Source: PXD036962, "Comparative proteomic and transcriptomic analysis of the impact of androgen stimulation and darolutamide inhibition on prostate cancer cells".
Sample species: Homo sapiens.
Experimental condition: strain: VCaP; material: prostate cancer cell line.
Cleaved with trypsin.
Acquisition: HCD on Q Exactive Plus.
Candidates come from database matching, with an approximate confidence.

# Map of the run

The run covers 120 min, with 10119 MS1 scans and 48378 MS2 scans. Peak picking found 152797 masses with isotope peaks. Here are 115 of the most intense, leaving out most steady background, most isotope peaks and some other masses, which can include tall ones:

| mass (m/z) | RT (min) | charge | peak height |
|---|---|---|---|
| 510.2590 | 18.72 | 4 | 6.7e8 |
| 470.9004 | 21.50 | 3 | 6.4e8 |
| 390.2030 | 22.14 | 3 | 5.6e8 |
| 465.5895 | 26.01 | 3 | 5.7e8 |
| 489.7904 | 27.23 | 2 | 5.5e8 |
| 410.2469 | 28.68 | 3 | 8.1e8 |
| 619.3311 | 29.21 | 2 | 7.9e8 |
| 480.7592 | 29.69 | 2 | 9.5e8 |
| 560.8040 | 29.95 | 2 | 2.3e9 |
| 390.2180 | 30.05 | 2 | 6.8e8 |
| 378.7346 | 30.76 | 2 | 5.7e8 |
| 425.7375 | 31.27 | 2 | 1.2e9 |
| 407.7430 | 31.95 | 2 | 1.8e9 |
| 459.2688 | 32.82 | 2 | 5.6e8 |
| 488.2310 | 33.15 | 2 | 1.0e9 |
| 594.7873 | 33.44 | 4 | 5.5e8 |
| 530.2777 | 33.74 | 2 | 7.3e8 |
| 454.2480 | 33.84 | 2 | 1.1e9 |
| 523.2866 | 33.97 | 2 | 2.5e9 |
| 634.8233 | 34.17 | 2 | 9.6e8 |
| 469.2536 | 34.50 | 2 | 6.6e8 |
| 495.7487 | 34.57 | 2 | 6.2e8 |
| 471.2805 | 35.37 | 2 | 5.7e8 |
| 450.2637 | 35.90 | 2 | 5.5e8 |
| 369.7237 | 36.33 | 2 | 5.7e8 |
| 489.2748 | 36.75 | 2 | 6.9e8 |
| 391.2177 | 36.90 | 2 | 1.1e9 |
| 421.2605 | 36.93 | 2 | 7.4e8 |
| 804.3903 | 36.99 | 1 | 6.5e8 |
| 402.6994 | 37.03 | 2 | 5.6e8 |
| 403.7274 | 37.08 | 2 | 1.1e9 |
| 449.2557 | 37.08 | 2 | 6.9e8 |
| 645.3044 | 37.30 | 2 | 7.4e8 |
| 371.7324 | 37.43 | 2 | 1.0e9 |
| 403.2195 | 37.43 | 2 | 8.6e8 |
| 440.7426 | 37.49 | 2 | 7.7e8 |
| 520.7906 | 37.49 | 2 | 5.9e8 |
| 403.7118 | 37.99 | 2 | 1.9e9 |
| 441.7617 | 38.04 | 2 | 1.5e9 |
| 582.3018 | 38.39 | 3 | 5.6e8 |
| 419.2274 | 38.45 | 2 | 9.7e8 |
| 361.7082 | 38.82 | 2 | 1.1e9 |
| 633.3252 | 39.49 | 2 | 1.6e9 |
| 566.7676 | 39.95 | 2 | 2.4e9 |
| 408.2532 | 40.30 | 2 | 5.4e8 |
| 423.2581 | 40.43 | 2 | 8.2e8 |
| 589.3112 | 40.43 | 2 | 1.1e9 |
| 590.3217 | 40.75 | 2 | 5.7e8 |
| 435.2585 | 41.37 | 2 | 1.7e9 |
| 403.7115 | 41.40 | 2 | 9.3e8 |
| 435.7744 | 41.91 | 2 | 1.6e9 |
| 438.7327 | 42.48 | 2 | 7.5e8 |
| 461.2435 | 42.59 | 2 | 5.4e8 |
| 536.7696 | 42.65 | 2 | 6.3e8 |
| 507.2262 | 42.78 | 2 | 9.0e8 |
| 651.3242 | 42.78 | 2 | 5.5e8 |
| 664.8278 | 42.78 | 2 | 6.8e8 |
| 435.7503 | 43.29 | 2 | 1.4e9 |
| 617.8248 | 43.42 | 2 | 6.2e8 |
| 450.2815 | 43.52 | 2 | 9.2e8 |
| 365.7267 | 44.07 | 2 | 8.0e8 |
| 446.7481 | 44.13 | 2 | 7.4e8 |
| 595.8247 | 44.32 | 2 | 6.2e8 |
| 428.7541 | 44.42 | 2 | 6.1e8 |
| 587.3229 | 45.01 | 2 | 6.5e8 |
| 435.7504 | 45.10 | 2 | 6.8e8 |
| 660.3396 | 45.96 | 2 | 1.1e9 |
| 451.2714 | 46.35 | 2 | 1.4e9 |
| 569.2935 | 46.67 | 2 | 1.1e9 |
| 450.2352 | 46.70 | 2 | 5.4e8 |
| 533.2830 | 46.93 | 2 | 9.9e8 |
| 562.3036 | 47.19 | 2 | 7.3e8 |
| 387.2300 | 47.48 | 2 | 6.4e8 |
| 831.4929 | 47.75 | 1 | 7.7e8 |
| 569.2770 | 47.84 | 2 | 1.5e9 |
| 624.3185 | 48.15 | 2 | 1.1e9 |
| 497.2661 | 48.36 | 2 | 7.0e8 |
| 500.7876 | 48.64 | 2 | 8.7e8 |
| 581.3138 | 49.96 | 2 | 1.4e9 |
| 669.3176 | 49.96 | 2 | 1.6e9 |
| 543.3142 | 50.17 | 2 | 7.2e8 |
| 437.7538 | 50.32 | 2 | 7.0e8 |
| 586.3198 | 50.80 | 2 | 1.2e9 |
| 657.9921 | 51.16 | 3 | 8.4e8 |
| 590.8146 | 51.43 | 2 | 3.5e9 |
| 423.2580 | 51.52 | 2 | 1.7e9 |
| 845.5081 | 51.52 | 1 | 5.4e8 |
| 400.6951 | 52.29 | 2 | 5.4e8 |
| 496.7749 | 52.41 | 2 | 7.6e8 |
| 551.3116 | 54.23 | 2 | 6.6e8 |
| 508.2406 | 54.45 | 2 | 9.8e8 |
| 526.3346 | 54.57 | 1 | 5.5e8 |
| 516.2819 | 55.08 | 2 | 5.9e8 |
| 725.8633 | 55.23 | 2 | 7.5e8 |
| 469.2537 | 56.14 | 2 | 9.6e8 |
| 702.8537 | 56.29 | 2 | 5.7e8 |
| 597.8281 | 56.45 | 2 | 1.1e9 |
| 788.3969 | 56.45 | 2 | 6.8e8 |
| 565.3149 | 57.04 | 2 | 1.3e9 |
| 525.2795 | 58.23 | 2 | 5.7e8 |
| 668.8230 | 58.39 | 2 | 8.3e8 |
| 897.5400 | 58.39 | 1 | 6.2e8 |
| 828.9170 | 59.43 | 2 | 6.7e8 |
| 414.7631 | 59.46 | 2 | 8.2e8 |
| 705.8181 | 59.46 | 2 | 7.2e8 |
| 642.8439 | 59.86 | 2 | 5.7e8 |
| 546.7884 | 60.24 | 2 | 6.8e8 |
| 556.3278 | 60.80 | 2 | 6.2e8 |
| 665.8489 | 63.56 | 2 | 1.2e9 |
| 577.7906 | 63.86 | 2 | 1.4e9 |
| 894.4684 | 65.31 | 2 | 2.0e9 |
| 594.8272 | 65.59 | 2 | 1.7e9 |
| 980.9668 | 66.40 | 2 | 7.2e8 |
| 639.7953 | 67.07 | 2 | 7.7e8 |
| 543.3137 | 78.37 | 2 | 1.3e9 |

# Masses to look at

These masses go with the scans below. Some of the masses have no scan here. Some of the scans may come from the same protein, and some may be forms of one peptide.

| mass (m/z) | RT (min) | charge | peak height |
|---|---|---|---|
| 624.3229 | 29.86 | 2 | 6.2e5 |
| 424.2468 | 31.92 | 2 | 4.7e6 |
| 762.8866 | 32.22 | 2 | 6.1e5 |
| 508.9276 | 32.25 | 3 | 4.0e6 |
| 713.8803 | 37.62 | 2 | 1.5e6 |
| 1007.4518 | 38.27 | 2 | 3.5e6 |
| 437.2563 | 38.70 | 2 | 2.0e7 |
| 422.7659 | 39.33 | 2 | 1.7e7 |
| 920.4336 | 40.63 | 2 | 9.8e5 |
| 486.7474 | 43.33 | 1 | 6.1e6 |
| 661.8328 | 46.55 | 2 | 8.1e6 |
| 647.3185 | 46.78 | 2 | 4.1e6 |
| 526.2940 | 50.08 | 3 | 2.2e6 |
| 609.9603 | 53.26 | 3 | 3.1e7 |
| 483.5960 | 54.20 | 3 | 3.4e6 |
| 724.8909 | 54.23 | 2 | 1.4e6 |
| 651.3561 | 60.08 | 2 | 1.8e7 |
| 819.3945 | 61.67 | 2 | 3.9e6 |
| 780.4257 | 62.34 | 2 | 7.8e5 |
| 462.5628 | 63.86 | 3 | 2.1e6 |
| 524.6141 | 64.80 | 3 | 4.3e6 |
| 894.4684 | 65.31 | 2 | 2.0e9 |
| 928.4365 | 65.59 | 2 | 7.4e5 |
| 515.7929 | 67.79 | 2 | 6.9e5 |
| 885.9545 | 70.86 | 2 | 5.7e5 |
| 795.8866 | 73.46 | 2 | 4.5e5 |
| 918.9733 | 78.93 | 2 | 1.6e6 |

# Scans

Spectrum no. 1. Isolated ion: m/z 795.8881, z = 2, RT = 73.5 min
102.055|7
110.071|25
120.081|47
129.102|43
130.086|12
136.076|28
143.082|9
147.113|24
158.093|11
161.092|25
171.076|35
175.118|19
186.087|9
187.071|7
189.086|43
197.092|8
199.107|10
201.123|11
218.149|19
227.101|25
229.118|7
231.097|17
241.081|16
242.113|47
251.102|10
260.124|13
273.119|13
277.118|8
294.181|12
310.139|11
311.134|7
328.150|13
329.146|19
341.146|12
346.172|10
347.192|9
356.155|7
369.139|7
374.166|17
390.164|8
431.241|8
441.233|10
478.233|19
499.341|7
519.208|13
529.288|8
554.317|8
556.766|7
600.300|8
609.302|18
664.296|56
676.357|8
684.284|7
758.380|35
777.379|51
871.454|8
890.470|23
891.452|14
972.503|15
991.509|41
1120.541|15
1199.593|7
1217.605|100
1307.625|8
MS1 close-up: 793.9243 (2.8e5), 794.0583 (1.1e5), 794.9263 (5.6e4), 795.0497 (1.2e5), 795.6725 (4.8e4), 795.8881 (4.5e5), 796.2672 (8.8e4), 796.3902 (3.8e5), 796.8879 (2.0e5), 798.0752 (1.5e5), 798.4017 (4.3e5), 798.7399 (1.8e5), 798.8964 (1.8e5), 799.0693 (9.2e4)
Assigned peaks: 147.113: y1 | 218.149: y2 | 347.192: y3 | 478.233: y4 | 664.296: y6 | 777.379: y7 | 890.470: y8 | 991.509: y9 | 1120.541: y10 | 1217.605: y11 | 609.302: y11(2+) | 189.086: b2 | 260.124: b3 | 374.166: b4 | 129.102: y1-H2O | 130.086: y1-NH3 | 201.123: y2-NH3 | 1199.593: y11-H2O | 600.300: y11-H2O(2+) | 171.076: b2-H2O | 242.113: b3-H2O | 356.155: b4-H2O | 684.284: b7-NH3 | 161.092: a2 | 346.172: a4 | 158.093: internal AN-CO | 186.087: internal AN | 187.071: internal GE | 199.107: internal PE-CO | 227.101: internal PE | 231.097: internal ET | 273.119: internal SAN | 310.139: internal PET-H2O | 328.150: internal PET | 341.146: internal NPE | 441.233: internal PETL | 554.317: internal PETLL | 102.055: immonium E
Putative peptide: TSANPETLLGEMEAK
Confidence: firm
Source protein: Regulator of nonsense transcripts 3A (UPF3A, Q9H1J1)

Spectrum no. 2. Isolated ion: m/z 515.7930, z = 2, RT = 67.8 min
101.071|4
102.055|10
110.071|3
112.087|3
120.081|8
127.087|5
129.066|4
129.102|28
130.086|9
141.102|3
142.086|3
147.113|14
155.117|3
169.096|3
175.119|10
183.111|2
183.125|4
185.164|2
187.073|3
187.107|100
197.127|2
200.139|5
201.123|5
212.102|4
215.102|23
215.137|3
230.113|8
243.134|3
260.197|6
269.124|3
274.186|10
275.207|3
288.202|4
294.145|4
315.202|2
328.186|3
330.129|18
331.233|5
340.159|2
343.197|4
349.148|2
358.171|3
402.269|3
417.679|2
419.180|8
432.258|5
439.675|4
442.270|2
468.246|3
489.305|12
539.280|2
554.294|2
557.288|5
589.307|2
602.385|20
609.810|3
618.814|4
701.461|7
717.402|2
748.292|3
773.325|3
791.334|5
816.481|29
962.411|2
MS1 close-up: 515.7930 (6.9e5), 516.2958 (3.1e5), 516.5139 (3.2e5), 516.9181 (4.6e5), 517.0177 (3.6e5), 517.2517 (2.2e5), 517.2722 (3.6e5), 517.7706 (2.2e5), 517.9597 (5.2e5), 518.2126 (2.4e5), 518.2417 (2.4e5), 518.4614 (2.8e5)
Assigned peaks: 147.113: y1 | 260.197: y2 | 331.233: y3 | 402.269: y4 | 489.305: y5 | 602.385: y6 | 701.461: y7 | 816.481: y8 | 215.102: b2 | 330.129: b3 | 129.102: y1-H2O | 130.086: y1-NH3 | 187.107: a2 | 183.111: internal LS-H2O | 201.123: internal LS | 212.102: internal SAA-H2O | 230.113: internal SAA | 328.186: internal DVL | 343.197: internal LSAA
Putative peptide: DVDVLSAALK
Confidence: firm
Source protein: Mitochondrial potassium channel (CCDC51, Q96ER9)

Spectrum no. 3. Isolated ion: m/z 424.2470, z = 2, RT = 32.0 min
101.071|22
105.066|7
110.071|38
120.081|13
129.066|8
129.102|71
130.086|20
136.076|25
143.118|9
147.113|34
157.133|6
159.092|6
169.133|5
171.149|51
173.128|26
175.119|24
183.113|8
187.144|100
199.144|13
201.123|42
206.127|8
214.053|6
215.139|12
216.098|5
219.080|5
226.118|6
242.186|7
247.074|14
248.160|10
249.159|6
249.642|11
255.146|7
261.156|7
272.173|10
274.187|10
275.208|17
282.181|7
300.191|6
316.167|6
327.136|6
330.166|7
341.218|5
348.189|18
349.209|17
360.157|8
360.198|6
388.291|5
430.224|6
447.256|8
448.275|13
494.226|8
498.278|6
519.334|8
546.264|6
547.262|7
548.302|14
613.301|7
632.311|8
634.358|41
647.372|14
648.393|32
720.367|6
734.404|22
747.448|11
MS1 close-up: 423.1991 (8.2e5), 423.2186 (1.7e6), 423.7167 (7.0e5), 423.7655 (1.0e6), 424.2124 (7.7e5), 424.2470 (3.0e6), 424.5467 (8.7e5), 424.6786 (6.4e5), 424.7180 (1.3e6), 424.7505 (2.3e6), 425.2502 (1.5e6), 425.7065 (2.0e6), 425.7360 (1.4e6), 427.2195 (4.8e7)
Assigned peaks: 147.113: y1 | 261.156: y2 | 348.189: y3 | 447.256: y4 | 548.302: y5 | 647.372: y6 | 734.404: y7 | 201.123: b2 | 300.191: b3 | 129.102: y1-H2O | 130.086: y1-NH3 | 183.113: b2-H2O | 282.181: b3-H2O | 173.128: a2
Putative peptide: ISVTVSNK
Confidence: firm
Source protein: Uncharacterized protein C19orf47 (C19orf47, Q8N9M1)

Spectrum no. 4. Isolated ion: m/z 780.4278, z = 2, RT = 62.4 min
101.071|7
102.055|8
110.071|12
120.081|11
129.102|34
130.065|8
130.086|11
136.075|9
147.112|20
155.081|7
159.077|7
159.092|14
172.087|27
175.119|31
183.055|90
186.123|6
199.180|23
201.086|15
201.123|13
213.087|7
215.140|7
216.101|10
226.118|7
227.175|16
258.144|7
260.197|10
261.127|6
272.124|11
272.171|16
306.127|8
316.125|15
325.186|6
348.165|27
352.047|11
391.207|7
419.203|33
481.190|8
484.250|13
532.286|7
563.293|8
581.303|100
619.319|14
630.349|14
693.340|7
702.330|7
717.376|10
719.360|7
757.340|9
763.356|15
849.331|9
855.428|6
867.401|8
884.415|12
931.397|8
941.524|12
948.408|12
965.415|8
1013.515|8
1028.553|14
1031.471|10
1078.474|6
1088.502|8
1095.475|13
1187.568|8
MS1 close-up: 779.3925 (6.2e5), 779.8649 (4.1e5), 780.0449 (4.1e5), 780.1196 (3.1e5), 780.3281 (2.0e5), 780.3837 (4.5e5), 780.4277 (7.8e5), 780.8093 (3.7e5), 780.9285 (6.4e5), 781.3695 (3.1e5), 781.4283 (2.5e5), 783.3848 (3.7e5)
Assigned peaks: 147.112: y1 | 260.197: y2 | 941.524: y8 | 1028.553: y9 | 348.165: b3 | 419.203: b4 | 532.286: b5 | 619.319: b6 | 1088.502: b10 | 1187.568: b11 | 129.102: y1-H2O | 130.086: y1-NH3 | 391.207: a4 | 101.071: immonium Q | 102.055: immonium E | 110.071: immonium H
Putative peptide: (pyro)-QVHALSPEENVIIK
Confidence: firm
Source protein: DNA damage-regulated autophagy modulator protein 2 (DRAM2, Q6UX65)

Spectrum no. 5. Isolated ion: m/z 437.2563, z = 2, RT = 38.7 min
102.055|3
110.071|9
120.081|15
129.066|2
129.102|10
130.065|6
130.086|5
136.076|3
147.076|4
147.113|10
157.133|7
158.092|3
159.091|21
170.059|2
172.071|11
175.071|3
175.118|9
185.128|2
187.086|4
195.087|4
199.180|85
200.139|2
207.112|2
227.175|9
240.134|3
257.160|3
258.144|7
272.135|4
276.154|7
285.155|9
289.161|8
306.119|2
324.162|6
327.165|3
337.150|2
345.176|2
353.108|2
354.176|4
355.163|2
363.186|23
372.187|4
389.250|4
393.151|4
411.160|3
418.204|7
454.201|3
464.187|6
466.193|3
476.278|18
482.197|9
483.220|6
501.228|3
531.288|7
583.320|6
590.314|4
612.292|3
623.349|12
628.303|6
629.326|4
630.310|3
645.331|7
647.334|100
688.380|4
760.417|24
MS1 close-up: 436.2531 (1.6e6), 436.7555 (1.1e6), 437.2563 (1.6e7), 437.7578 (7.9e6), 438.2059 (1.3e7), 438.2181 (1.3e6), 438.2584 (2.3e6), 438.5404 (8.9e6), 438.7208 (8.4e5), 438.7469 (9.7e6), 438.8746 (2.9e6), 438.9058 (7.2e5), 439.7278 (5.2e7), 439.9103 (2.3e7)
Assigned peaks: 147.113: y1 | 276.154: y2 | 363.186: y3 | 590.314: y5 | 647.334: y6 | 760.417: y7 | 227.175: b2 | 129.102: y1-H2O | 130.086: y1-NH3 | 258.144: y2-H2O | 345.176: y3-H2O | 629.326: y6-H2O | 630.310: y6-NH3 | 199.180: a2 | 172.071: internal GN | 285.155: internal IGN | 372.187: internal GNLS | 102.055: immonium E
Putative peptide: LIGNLSEK
Confidence: firm
Source protein: Cytoskeleton-associated protein 5 (CKAP5, Q14008)
Probable second peptide in the scan: HGESAWNLENR [z=3] - 175.118: y1 | 195.087: b2 | 289.161: y2 | 411.160: b4 | 418.204: y3 | 482.197: b5 | 531.288: y4 | 645.331: y5

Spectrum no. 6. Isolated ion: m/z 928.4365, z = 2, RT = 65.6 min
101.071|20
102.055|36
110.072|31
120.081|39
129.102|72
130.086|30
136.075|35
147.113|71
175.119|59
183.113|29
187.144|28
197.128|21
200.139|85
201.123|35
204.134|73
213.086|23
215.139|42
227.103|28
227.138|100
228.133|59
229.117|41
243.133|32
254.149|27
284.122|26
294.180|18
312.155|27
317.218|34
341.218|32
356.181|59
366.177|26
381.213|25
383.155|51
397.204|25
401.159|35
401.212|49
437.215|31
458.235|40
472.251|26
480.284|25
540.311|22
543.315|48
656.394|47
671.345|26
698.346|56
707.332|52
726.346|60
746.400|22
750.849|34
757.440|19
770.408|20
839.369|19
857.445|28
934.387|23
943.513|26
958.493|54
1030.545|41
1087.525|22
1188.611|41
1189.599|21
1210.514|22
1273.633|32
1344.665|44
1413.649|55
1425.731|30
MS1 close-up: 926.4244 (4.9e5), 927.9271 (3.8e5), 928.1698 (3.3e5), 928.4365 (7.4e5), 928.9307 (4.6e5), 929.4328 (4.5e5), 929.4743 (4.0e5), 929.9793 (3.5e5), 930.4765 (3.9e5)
Assigned peaks: 147.113: y1 | 204.134: y2 | 317.218: y3 | 480.284: y4 | 839.369: y7 | 1413.649: y12 | 707.332: y12(2+) | 750.849: y13(2+) | 227.138: b2 | 356.181: b3 | 129.102: y1-H2O | 130.086: y1-NH3 | 102.055: immonium E | 120.081: immonium F | 136.075: immonium Y
Putative peptide: (fo)-VVESPDFSKDEDYLGK
Confidence: good
Source protein: SEC23-interacting protein (SEC23IP, Q9Y6Y8)

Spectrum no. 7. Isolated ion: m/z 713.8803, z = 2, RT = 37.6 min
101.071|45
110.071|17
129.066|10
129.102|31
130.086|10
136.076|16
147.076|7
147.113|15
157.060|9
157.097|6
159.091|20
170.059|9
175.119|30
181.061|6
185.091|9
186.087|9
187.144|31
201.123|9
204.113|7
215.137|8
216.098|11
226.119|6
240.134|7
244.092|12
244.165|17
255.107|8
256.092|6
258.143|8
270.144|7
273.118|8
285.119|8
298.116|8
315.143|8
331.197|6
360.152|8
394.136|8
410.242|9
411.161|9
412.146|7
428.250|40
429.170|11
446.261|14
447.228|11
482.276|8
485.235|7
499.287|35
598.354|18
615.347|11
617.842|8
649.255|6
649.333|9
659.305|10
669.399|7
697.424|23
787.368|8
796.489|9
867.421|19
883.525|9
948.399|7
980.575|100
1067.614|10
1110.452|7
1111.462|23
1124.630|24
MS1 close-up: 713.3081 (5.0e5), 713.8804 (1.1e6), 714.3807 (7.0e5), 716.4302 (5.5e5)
Assigned peaks: 147.113: y1 | 244.165: y2 | 331.197: y3 | 428.250: y4 | 499.287: y5 | 598.354: y6 | 697.424: y7 | 796.489: y8 | 883.525: y9 | 980.575: y10 | 1067.614: y11 | 1124.630: y12 | 360.152: b4 | 129.102: y1-H2O | 130.086: y1-NH3 | 410.242: y4-H2O | 482.276: y10-NH3(2+) | 617.842: y13-H2O(2+) | 157.060: b2-H2O | 285.119: b3-H2O | 429.170: b5-H2O | 147.076: a2 | 157.097: internal SP-CO | 185.091: internal SP | 186.087: internal QG | 216.098: internal SQ | 255.107: internal SQG-H2O | 273.118: internal SQG | 101.071: immonium Q
Putative peptide: SSQGSPSVVVAPSPK
Confidence: firm
Source protein: E3 ubiquitin-protein ligase TTC3 (TTC3, P53804)

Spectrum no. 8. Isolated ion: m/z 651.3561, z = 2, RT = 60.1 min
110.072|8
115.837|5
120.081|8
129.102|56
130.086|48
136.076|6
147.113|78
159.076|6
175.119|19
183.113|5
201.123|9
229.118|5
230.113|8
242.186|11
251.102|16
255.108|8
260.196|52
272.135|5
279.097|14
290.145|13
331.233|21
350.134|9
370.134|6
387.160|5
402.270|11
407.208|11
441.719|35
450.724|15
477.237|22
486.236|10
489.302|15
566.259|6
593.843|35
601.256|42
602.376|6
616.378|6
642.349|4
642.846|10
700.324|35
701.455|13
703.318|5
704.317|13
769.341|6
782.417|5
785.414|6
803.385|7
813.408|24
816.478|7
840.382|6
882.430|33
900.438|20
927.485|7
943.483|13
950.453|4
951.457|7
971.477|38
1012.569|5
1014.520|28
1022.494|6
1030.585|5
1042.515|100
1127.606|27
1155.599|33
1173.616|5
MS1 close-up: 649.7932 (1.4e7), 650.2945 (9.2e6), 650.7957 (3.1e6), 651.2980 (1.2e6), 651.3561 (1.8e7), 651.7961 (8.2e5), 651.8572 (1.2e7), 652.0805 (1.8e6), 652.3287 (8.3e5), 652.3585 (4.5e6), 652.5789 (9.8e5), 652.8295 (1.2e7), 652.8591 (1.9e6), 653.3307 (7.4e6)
Against scan 2, the neutral mass is about 271.13 Da heavier. Shared peaks include scan 2's y1, y2, y3, y4, y5, y7 and y8. Shifted by that mass: scan 2's b3 to 601.256 (b5 here).
Assigned peaks: 147.113: y1 | 260.196: y2 | 331.233: y3 | 402.270: y4 | 489.302: y5 | 701.455: y7 | 816.478: y8 | 1030.585: y10 | 593.843: y11(2+) | 272.135: b2 | 387.160: b3 | 601.256: b5 | 700.324: b6 | 813.408: b7 | 407.208: b7(2+) | 900.438: b8 | 450.724: b8(2+) | 971.477: b9 | 1042.515: b10 | 1155.599: b11 | 129.102: y1-H2O | 130.086: y1-NH3 | 242.186: y2-H2O | 1012.569: y10-H2O | 255.108: b2-NH3 | 370.134: b3-NH3 | 882.430: b8-H2O | 441.719: b8-H2O(2+) | 477.237: b9-H2O(2+) | 785.414: a7 | 943.483: a9 | 1014.520: a10 | 1127.606: a11 | 642.349: parent-H2O(2+) | 642.846: parent-NH3(2+) | 159.076: internal SA | 183.113: internal LS-H2O | 201.123: internal LS | 230.113: internal SAA
Putative peptide: DRDVDVLSAALK
Confidence: firm
Source protein: Mitochondrial potassium channel (CCDC51, Q96ER9)

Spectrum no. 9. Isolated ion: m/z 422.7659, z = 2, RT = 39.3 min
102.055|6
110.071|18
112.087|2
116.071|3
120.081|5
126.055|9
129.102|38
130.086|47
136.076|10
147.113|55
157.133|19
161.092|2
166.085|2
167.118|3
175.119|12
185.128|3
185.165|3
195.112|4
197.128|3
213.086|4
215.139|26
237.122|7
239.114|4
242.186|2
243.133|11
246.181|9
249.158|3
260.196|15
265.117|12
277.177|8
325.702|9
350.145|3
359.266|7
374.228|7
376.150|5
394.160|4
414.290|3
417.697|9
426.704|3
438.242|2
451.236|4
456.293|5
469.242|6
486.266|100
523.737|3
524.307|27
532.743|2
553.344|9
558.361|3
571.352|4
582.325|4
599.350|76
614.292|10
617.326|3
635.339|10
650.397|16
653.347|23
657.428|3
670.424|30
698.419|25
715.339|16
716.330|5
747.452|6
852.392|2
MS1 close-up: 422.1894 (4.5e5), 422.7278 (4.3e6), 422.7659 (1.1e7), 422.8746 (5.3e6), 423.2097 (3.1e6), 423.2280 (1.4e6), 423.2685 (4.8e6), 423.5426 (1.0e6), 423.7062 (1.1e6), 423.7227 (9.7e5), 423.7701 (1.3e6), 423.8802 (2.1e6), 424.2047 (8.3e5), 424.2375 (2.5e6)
Assigned peaks: 147.113: y1 | 246.181: y2 | 359.266: y3 | 486.266: b4 | 599.350: b5 | 698.419: b6 | 129.102: y1-H2O | 130.086: y1-NH3 | 469.242: b4-NH3 | 582.325: b5-NH3 | 571.352: a5 | 670.424: a6 | 197.128: internal LT-H2O | 215.139: internal LT | 112.087: immonium R-NH3
Putative peptide: RLTDLVK
Confidence: fair
Source protein: Vacuolar protein sorting-associated protein 26A (VPS26A, O75436), if the peptide is right

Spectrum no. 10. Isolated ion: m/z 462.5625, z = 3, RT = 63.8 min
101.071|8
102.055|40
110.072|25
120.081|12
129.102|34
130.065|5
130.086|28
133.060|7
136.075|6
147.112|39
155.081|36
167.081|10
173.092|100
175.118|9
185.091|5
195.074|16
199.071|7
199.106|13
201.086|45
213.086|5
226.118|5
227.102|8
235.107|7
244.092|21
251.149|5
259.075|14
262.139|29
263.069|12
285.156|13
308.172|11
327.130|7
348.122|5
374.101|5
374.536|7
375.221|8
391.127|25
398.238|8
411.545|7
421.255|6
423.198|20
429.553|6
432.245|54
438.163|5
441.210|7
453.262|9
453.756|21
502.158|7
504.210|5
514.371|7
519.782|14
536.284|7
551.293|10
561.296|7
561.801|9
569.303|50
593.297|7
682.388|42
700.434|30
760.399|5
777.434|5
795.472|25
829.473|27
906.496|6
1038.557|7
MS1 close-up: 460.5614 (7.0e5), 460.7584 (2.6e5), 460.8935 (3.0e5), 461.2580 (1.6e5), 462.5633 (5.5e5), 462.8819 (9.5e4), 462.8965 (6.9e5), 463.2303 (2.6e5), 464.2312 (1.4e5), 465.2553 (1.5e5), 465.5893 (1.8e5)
Assigned peaks: 147.112: y1 | 262.139: y2 | 375.221: y3 | 432.245: y4 | 569.303: y5 | 285.156: y5(2+) | 682.388: y6 | 795.472: y7 | 398.238: y7(2+) | 1038.557: y9 | 519.782: y9(2+) | 593.297: y10(2+) | 201.086: b2 | 348.122: b3 | 129.102: y1-H2O | 130.086: y1-NH3 | 551.293: y5-H2O | 906.496: y8-NH3 | 453.262: y8-H2O(2+) | 453.756: y8-NH3(2+) | 173.092: a2 | 244.092: internal DQ | 251.149: internal LH | 263.069: internal M(ox)D | 308.172: internal LHG | 391.127: internal M(ox)DQ | 421.255: internal ILHG | 423.198: internal HGLD | 504.210: internal M(ox)DQI | 101.071: immonium Q | 102.055: immonium E | 110.072: immonium H
Putative peptide: AEM(ox)DQILHGLDK
Confidence: firm
Source protein: Argininosuccinate lyase (ASL, P04424)

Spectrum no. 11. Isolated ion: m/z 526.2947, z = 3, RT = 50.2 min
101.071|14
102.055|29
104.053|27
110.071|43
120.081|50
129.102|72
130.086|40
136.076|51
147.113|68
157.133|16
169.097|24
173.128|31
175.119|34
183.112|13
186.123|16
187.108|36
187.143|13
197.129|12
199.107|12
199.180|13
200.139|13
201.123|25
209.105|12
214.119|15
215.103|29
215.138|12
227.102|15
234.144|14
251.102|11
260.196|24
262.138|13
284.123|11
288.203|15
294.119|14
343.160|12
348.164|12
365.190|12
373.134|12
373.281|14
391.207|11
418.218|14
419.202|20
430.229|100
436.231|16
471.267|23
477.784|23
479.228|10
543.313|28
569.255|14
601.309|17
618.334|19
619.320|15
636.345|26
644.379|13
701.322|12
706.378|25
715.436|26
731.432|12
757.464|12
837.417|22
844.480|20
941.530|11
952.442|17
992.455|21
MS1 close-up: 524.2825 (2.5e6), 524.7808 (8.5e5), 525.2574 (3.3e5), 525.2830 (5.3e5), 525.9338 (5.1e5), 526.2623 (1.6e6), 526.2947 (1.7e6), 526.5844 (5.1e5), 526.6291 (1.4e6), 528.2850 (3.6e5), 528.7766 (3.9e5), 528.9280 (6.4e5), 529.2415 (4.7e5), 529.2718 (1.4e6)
Against scan 4, the neutral mass is about 17.02 Da heavier. Recurring here: that scan's y1, y2 and y8. Shifted by that mass: that scan's b3 to 365.190, b4 to 436.231, b6 to 636.345.
Assigned peaks: 147.113: y1 | 260.196: y2 | 373.281: y3 | 187.143: y3(2+) | 715.436: y6 | 844.480: y7 | 941.530: y8 | 471.267: y8(2+) | 365.190: b3 | 436.231: b4 | 636.345: b6 | 129.102: y1-H2O | 130.086: y1-NH3 | 348.164: b3-NH3 | 418.218: b4-H2O | 419.202: b4-NH3 | 618.334: b6-H2O | 619.320: b6-NH3 | 101.071: a1 | 200.139: a2 | 343.160: internal ENV | 373.134: internal EEN | 569.255: internal PEENV | 102.055: immonium E | 110.071: immonium H
Putative peptide: QVHALSPEENVIIK
Confidence: firm
Source protein: DNA damage-regulated autophagy modulator protein 2 (DRAM2, Q6UX65)

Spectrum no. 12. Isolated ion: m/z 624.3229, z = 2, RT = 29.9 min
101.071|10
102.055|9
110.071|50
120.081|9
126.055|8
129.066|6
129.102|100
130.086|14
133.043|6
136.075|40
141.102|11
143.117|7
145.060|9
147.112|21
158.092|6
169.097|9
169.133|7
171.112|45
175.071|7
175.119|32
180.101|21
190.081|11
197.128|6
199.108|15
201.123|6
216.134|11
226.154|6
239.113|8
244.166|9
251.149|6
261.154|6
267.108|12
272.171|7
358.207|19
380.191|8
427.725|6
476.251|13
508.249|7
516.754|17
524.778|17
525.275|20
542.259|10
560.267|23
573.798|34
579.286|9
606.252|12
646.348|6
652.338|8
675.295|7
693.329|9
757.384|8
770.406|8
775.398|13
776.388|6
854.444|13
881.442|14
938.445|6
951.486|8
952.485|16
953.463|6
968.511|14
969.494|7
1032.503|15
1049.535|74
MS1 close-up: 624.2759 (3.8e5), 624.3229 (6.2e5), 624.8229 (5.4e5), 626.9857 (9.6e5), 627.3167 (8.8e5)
Assigned peaks: 175.119: y1 | 652.338: y5 | 881.442: y7 | 952.485: y8 | 1049.535: y9 | 525.275: y9(2+) | 573.798: y10(2+) | 199.108: b2 | 158.092: y1-NH3 | 1032.503: y9-NH3 | 516.754: y9-NH3(2+) | 171.112: a2 | 101.071: immonium Q | 120.081: immonium F
Putative peptide: TPPATQTQTFR
Confidence: firm
Source protein: Zinc finger protein 618 (ZNF618, Q5T7W0)

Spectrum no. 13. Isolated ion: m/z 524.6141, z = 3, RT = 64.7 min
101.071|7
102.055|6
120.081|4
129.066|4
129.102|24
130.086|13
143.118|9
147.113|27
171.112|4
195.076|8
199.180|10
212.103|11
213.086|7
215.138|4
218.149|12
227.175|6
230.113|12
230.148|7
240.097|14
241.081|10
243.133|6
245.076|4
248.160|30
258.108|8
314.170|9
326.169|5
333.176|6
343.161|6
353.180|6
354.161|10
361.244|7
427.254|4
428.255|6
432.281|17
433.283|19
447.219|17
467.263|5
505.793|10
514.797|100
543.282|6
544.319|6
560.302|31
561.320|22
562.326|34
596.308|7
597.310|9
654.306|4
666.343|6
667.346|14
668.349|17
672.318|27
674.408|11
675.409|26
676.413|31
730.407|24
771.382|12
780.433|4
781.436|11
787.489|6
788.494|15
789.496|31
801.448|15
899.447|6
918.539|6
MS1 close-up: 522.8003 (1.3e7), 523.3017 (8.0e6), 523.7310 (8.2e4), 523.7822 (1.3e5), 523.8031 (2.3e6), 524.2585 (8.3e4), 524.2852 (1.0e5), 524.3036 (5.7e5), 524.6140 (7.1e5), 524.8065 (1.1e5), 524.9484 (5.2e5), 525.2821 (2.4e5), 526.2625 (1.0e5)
Assigned peaks: 147.113: y1 | 218.149: y2 | 333.176: y3 | 447.219: y4 | 560.302: y5 | 730.407: y7 | 801.448: y8 | 672.318: b6 | 771.382: b7 | 899.447: b9 | 129.102: y1-H2O | 130.086: y1-NH3 | 654.306: b6-H2O | 230.148: a2 | 343.161: internal IND | 102.055: immonium E
Putative peptide: KEGLDEVAGIINDAK
Confidence: firm
Source protein: Cytoskeleton-associated protein 5 (CKAP5, Q14008)

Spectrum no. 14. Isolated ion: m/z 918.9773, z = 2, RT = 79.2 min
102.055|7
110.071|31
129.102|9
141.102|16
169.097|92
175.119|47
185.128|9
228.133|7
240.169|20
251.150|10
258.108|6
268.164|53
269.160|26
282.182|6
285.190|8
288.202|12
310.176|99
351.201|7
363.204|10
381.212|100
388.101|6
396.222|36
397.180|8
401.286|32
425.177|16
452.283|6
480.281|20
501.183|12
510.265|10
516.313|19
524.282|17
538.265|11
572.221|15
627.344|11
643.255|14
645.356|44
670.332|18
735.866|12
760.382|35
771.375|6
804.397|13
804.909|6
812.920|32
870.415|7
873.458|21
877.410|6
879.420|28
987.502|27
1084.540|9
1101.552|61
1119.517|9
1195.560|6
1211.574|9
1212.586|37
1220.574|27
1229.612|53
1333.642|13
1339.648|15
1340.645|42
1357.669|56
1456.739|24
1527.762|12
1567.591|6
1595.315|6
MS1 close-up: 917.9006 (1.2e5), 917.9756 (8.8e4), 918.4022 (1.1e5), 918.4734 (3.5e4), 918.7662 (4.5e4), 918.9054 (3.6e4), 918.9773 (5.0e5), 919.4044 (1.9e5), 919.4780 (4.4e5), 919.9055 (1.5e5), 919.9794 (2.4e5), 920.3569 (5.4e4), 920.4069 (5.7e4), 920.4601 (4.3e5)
Assigned peaks: 175.119: y1 | 288.202: y2 | 401.286: y3 | 516.313: y4 | 645.356: y5 | 760.382: y6 | 873.458: y7 | 987.502: y8 | 1101.552: y9 | 1229.612: y10 | 1357.669: y11 | 1456.739: y12 | 1527.762: y13 | 812.920: y14(2+) | 310.176: b3 | 381.212: b4 | 480.281: b5 | 627.344: y5-H2O | 1212.586: y10-NH3 | 1339.648: y11-H2O | 1340.645: y11-NH3 | 670.332: y11-H2O(2+) | 804.397: y14-NH3(2+) | 363.204: b4-H2O | 185.128: a2 | 282.182: a3 | 452.283: a5 | 141.102: internal PA-CO | 169.097: internal PA | 228.133: internal VQ | 268.164: internal PAV | 396.222: internal PAVQ | 524.282: internal PAVQQ | 102.055: immonium E
Putative peptide: (fo)-ALPAVQQNNLDEDLIR
Confidence: good
Source protein: Ubiquitin-like modifier-activating enzyme 1 (UBA1, P22314)

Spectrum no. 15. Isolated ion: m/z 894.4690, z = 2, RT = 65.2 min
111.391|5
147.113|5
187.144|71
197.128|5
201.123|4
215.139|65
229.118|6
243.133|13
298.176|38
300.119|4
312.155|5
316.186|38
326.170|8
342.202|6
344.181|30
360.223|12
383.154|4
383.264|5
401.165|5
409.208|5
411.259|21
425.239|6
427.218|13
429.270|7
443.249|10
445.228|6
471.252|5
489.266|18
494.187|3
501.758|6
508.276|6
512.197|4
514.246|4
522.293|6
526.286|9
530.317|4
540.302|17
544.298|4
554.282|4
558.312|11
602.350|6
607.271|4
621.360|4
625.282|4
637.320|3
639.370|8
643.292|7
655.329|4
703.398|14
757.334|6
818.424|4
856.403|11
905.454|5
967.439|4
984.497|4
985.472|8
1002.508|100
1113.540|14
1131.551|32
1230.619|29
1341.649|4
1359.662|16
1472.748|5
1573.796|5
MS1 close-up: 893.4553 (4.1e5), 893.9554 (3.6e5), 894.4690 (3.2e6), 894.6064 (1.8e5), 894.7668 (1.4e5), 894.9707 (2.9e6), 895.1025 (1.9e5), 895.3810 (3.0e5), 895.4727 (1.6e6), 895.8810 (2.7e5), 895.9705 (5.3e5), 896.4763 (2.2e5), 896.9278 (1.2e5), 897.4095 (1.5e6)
Assigned peaks: 147.113: y1 | 360.223: y3 | 489.266: y4 | 602.350: y5 | 703.398: y6 | 818.424: y7 | 905.454: y8 | 1002.508: y9 | 501.758: y9(2+) | 1131.551: y10 | 1230.619: y11 | 1359.662: y12 | 1472.748: y13 | 1573.796: y14 | 215.139: b2 | 316.186: b3 | 429.270: b4 | 558.312: b5 | 471.252: y4-H2O | 984.497: y9-H2O | 1113.540: y10-H2O | 1341.649: y12-H2O | 197.128: b2-H2O | 298.176: b3-H2O | 411.259: b4-H2O | 540.302: b5-H2O | 639.370: b6-H2O | 187.144: a2 | 530.317: a5 | 201.123: internal EV-CO | 229.118: internal EV | 243.133: internal LE | 300.119: internal PSD | 326.170: internal VEP | 342.202: internal LEV | 344.181: internal TLE | 401.165: internal PSDT | 443.249: internal TLEV | 514.246: internal PSDTI | 643.292: internal PSDTIE
Putative peptide: TITLEVEPSDTIENVK
Confidence: firm
Source protein: Ubiquitin-ribosomal protein eS31 fusion protein (RPS27A, P62979) (or a close relative)

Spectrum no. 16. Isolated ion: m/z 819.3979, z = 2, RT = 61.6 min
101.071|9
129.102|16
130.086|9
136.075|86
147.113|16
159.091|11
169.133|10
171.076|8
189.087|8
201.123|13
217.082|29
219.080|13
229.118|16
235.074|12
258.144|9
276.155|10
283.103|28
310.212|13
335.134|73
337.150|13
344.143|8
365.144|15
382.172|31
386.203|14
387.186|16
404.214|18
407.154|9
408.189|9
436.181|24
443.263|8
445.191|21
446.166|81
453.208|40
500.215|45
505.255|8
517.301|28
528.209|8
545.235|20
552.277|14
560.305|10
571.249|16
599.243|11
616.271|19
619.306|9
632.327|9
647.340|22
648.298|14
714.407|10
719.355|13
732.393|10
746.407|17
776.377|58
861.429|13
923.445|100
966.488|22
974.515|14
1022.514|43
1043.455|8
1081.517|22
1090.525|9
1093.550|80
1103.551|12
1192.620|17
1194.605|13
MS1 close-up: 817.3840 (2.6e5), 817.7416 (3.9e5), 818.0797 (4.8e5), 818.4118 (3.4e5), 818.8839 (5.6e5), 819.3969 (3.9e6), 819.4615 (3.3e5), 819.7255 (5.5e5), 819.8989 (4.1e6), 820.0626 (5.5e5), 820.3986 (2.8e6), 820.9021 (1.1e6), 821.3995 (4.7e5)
Assigned peaks: 147.113: y1 | 276.155: y2 | 404.214: y3 | 517.301: y4 | 632.327: y5 | 719.355: y6 | 776.377: y7 | 923.445: y8 | 1022.514: y9 | 1093.550: y10 | 1192.620: y11 | 446.166: b4 | 545.235: b5 | 616.271: b6 | 129.102: y1-H2O | 130.086: y1-NH3 | 258.144: y2-H2O | 386.203: y3-H2O | 387.186: y3-NH3 | 528.209: b5-NH3 | 599.243: b6-NH3 | 201.123: internal DL-CO | 229.118: internal DL | 283.103: internal D(-h2o)GQ | 382.172: internal D(-h2o)GQV | 407.154: internal FGSD | 101.071: immonium Q | 136.075: immonium Y
Putative peptide: YD(-h2o)GQVAVFGSDLQEK
Confidence: good
Source protein: Ubiquitin-like modifier-activating enzyme 1 (UBA1, P22314)

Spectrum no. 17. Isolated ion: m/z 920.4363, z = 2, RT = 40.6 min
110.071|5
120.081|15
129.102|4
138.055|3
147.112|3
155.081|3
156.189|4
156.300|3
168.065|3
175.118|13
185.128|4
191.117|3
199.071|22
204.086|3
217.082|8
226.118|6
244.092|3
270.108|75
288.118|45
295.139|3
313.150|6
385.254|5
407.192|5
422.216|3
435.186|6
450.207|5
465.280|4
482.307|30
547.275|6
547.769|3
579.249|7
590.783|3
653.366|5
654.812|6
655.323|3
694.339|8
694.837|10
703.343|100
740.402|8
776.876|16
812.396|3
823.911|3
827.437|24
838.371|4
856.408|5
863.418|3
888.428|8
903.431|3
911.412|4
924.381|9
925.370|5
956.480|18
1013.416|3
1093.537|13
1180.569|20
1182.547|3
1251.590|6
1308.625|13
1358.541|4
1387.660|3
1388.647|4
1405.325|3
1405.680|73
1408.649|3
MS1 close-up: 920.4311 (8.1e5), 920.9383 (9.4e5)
Assigned peaks: 175.118: y1 | 385.254: y3 | 482.307: y4 | 653.366: y6 | 740.402: y7 | 827.437: y8 | 956.480: y9 | 1093.537: y10 | 547.275: y10(2+) | 1180.569: y11 | 590.783: y11(2+) | 1308.625: y13 | 654.812: y13(2+) | 1405.680: y14 | 703.343: y14(2+) | 776.876: y15(2+) | 812.396: y16(2+) | 217.082: b2 | 288.118: b3 | 435.186: b4 | 465.280: y4-NH3 | 1387.660: y14-H2O | 1388.647: y14-NH3 | 694.339: y14-H2O(2+) | 199.071: b2-H2O | 270.108: b3-H2O | 407.192: a4 | 155.081: internal PG | 226.118: internal PGA | 313.150: internal PGAS | 450.207: internal PGASH | 579.249: internal PGASHE | 110.071: immonium H | 120.081: immonium F | 694.837: y14-H2O(2+) M+1
Putative peptide: DTAFPGASHESSGNPPLR
Confidence: firm
Source protein: Rho-related BTB domain-containing protein 3 (RHOBTB3, O94955)

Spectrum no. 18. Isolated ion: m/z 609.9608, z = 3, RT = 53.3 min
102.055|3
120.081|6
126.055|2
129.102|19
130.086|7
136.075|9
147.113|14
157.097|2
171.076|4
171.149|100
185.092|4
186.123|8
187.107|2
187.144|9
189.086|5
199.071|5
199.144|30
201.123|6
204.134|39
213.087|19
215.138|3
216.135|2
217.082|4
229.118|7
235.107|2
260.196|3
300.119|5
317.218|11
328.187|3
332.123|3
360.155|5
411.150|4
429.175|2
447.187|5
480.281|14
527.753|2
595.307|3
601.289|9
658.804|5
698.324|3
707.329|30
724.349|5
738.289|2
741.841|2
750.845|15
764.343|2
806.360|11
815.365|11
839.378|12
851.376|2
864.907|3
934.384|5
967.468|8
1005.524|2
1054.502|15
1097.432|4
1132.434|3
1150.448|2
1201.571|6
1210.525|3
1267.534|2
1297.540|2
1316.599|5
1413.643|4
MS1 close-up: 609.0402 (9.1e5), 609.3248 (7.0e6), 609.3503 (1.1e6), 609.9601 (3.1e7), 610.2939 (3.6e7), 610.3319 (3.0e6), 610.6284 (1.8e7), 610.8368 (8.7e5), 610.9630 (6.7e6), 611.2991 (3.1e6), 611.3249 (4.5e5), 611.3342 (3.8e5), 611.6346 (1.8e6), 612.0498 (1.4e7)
Relative to scan 6, the neutral mass is about 28.00 Da lighter. The peaks in common include that scan's y1, y2, y3, y4, y7, y12, y12(2+) and y13(2+). Shifted by that mass: scan 6's b2 to 199.144, b3 to 328.187.
Assigned peaks: 147.113: y1 | 204.134: y2 | 317.218: y3 | 480.281: y4 | 595.307: y5 | 724.349: y6 | 839.378: y7 | 967.468: y8 | 1054.502: y9 | 527.753: y9(2+) | 1201.571: y10 | 601.289: y10(2+) | 1316.599: y11 | 658.804: y11(2+) | 1413.643: y12 | 707.329: y12(2+) | 750.845: y13(2+) | 815.365: y14(2+) | 864.907: y15(2+) | 199.144: b2 | 328.187: b3 | 129.102: y1-H2O | 130.086: y1-NH3 | 186.123: y2-H2O | 187.107: y2-NH3 | 698.324: y12-H2O(2+) | 741.841: y13-H2O(2+) | 806.360: y14-H2O(2+) | 171.149: a2 | 157.097: internal SP-CO | 185.092: internal SP | 189.086: internal ES-CO | 199.071: internal ES-H2O | 201.123: internal VE-CO | 213.087: internal PD | 216.135: internal SK | 217.082: internal ES | 229.118: internal VE | 235.107: internal FS | 300.119: internal SPD | 360.155: internal PDF | 447.187: internal SPDF | 102.055: immonium E | 120.081: immonium F | 136.075: immonium Y
Putative peptide: VVESPDFSKDEDYLGK
Confidence: firm
Source protein: SEC23-interacting protein (SEC23IP, Q9Y6Y8)

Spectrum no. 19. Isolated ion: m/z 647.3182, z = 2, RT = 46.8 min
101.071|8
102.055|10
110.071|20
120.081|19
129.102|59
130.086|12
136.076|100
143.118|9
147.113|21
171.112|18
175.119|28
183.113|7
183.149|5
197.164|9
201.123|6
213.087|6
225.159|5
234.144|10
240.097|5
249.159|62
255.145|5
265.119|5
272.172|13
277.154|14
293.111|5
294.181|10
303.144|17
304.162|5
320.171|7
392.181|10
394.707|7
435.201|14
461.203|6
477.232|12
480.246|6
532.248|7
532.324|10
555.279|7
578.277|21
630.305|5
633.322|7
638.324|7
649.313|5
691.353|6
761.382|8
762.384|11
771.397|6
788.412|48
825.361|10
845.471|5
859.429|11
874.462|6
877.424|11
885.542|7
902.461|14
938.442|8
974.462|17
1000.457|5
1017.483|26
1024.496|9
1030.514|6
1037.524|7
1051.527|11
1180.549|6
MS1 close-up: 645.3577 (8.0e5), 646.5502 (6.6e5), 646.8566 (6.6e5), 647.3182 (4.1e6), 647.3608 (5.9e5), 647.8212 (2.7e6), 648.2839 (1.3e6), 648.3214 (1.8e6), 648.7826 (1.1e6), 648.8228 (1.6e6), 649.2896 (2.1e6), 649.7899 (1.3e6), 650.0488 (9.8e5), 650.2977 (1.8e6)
Assigned peaks: 147.113: y1 | 234.144: y2 | 477.232: y4 | 578.277: y5 | 788.412: y7 | 394.707: y7(2+) | 902.461: y8 | 1017.483: y9 | 1180.549: y10 | 277.154: b2 | 392.181: b3 | 129.102: y1-H2O | 130.086: y1-NH3 | 1000.457: y9-NH3 | 249.159: a2 | 555.279: internal PLTNE | 102.055: immonium E | 136.076: immonium Y
Putative peptide: LYDNPLTNESK
Confidence: firm
Source protein: N-alpha-acetyltransferase 16, NatA auxiliary subunit (NAA16, Q6N069)

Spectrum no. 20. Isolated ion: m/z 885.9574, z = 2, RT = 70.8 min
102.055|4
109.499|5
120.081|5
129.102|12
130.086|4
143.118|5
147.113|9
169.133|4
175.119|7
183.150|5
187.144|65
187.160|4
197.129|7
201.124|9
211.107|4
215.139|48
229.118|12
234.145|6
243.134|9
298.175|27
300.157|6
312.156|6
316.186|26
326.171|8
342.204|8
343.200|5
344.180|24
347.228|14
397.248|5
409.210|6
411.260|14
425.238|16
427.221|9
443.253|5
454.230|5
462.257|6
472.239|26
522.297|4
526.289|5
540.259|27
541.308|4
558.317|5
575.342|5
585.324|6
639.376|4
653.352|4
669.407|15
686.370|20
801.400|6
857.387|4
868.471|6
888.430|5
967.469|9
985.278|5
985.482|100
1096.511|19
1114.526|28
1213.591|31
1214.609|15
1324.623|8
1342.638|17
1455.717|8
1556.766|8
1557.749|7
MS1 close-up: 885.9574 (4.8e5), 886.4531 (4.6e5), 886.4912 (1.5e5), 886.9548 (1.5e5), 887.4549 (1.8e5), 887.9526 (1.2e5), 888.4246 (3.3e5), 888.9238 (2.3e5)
Compared with scan 15, this peptide measures about 17.02 Da lighter. The peaks in common include that scan's b2, b3, b5 and y1. Moved by the same mass: scan 15's y3 to 343.200, y4 to 472.239, y5 to 585.324, y6 to 686.370, y7 to 801.400.
Assigned peaks: 147.113: y1 | 343.200: y3 | 472.239: y4 | 585.324: y5 | 686.370: y6 | 801.400: y7 | 888.430: y8 | 985.482: y9 | 1114.526: y10 | 1213.591: y11 | 1342.638: y12 | 1455.717: y13 | 1556.766: y14 | 215.139: b2 | 316.186: b3 | 558.317: b5 | 129.102: y1-H2O | 130.086: y1-NH3 | 326.171: y3-NH3 | 454.230: y4-H2O | 967.469: y9-H2O | 1096.511: y10-H2O | 1324.623: y12-H2O | 197.129: b2-H2O | 298.175: b3-H2O | 411.260: b4-H2O | 639.376: b6-H2O | 187.144: a2 | 201.124: internal EV-CO | 211.107: internal EV-H2O | 229.118: internal EV | 243.134: internal LE | 342.204: internal LEV | 344.180: internal TLE | 443.253: internal TLEV | 102.055: immonium E
Putative peptide: TITLEVEPSDTIEN(-nh3)VK
Confidence: fair
Source protein: Ubiquitin-ribosomal protein eS31 fusion protein (RPS27A, P62979) (or a close relative), if the peptide is right

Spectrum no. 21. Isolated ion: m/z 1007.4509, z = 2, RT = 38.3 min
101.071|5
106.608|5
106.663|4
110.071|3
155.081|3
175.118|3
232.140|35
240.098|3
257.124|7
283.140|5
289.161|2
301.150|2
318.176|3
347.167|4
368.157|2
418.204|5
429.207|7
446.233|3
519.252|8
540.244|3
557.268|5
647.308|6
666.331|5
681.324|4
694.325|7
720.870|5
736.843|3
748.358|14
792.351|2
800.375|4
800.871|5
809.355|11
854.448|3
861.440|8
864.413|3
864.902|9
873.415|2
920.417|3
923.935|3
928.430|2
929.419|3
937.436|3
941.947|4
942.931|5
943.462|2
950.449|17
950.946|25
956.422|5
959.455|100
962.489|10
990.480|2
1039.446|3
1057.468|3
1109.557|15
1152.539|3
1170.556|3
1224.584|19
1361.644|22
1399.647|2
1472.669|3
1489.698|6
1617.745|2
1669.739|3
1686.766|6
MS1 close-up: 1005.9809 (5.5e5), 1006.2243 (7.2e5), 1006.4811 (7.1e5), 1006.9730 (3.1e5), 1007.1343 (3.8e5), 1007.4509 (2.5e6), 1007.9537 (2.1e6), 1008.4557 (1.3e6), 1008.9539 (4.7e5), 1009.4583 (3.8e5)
Assigned peaks: none made
Putative peptide: not identified

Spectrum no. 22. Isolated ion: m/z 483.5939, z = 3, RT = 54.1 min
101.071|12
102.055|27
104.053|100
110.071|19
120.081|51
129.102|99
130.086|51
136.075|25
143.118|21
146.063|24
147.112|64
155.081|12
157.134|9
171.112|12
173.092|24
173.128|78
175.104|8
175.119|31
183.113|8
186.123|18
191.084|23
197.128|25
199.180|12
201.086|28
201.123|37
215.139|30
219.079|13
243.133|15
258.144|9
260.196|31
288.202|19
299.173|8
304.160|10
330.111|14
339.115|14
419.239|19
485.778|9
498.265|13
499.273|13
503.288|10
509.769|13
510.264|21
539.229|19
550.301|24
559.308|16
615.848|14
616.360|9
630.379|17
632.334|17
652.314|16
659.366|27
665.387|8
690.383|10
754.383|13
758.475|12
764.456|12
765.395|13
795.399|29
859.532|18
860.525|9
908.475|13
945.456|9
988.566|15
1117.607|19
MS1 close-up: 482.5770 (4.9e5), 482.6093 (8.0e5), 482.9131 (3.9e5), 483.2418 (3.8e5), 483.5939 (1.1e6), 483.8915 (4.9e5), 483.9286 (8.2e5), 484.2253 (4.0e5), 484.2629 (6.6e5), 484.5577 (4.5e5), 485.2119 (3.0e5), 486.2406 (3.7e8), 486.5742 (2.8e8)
Assigned peaks: 147.112: y1 | 260.196: y2 | 630.379: y5 | 758.475: y6 | 988.566: y8 | 1117.607: y9 | 559.308: y9(2+) | 615.848: y10(2+) | 659.366: y11(2+) | 219.079: b2 | 129.102: y1-H2O | 130.086: y1-NH3 | 485.778: y8-H2O(2+) | 550.301: y9-H2O(2+) | 191.084: a2 | 101.071: immonium Q | 102.055: immonium E | 104.053: immonium M
Putative peptide: MSLEETKEQILK
Confidence: firm
Source protein: G protein pathway suppressor 2 (GPS2, Q13227)

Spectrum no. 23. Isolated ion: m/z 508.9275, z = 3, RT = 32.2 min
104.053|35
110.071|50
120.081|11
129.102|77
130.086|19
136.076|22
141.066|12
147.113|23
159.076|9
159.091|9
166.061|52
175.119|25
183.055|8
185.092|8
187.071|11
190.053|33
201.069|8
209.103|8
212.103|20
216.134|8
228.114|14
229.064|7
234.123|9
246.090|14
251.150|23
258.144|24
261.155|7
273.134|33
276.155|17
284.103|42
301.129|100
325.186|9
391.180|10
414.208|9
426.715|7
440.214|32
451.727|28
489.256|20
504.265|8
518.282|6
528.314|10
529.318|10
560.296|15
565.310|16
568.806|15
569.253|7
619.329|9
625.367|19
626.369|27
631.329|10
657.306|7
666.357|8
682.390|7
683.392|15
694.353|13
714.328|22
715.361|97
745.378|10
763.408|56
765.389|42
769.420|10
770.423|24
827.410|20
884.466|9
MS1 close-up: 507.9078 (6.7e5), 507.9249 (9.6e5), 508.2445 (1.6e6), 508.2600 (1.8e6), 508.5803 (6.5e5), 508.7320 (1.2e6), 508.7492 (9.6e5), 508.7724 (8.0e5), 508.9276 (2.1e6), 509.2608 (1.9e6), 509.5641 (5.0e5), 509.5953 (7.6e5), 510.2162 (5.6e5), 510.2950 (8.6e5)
Assigned peaks: 175.119: y1 | 565.310: y5 | 666.357: y6 | 763.408: y7 | 518.282: y10(2+) | 568.806: y11(2+) | 619.329: y12(2+) | 187.071: b2 | 560.296: y11-NH3(2+) | 159.076: a2 | 120.081: immonium F
Putative peptide: ADTTTGSKPTGVFSR
Confidence: good
Source protein: Uncharacterized protein C19orf47 (C19orf47, Q8N9M1)

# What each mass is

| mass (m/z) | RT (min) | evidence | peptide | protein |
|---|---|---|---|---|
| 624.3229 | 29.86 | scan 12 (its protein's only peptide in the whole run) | TPPATQTQTFR | ZNF618 (rests on one peptide) |
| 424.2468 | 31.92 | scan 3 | ISVTVSNK | C19orf47 |
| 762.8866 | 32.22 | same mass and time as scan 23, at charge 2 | ADTTTGSKPTGVFSR | C19orf47 |
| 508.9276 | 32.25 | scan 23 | ADTTTGSKPTGVFSR | C19orf47 |
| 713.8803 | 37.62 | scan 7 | SSQGSPSVVVAPSPK | TTC3 |
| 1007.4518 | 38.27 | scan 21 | not assigned | - |
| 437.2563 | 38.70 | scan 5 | LIGNLSEK | CKAP5 |
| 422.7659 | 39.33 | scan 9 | RLTDLVK (uncertain) | VPS26A, if the peptide is right |
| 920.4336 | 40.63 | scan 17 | DTAFPGASHESSGNPPLR | RHOBTB3 |
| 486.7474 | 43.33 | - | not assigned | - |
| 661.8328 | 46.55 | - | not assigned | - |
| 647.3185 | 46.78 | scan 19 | LYDNPLTNESK | NAA16 |
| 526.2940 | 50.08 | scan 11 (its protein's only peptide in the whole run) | QVHALSPEENVIIK | DRAM2 (rests on one peptide) |
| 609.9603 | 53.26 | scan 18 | VVESPDFSKDEDYLGK | SEC23IP |
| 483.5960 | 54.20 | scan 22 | MSLEETKEQILK | GPS2 |
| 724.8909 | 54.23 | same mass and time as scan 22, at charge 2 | MSLEETKEQILK | GPS2 |
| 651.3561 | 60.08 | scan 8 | DRDVDVLSAALK | CCDC51 |
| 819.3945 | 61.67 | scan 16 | YD(-h2o)GQVAVFGSDLQEK | UBA1 |
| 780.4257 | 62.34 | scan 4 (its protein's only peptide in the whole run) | (pyro)-QVHALSPEENVIIK | DRAM2 (rests on one peptide) |
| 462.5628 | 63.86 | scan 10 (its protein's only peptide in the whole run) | AEM(ox)DQILHGLDK | ASL (rests on one peptide) |
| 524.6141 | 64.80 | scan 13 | KEGLDEVAGIINDAK | CKAP5 |
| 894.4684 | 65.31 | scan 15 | TITLEVEPSDTIENVK | RPS27A (or a close relative) |
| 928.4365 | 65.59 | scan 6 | (fo)-VVESPDFSKDEDYLGK | SEC23IP |
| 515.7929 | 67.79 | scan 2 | DVDVLSAALK | CCDC51 |
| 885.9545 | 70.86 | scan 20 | TITLEVEPSDTIEN(-nh3)VK (uncertain) | RPS27A (or a close relative), if the peptide is right |
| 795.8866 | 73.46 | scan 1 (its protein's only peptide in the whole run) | TSANPETLLGEMEAK | UPF3A (rests on one peptide) |
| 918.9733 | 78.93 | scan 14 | (fo)-ALPAVQQNNLDEDLIR | UBA1 |

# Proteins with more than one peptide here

- Scans 2 and 8: 2 peptides of Mitochondrial potassium channel (CCDC51, Q96ER9). These scans cover residues 293-304 of its 411 residues.
- Scans 3 and 23: 2 peptides of Uncharacterized protein C19orf47 (C19orf47, Q8N9M1). These scans cover residues 167-174 and 251-265 of its 422 residues.
- Scans 5 and 13: 2 peptides of Cytoskeleton-associated protein 5 (CKAP5, Q14008). These scans cover residues 878-892 and 1404-1411 of its 2032 residues.
- Scans 14 and 16: 2 peptides of Ubiquitin-like modifier-activating enzyme 1 (UBA1, P22314). These scans cover residues 369-384 and 451-465 of its 1058 residues.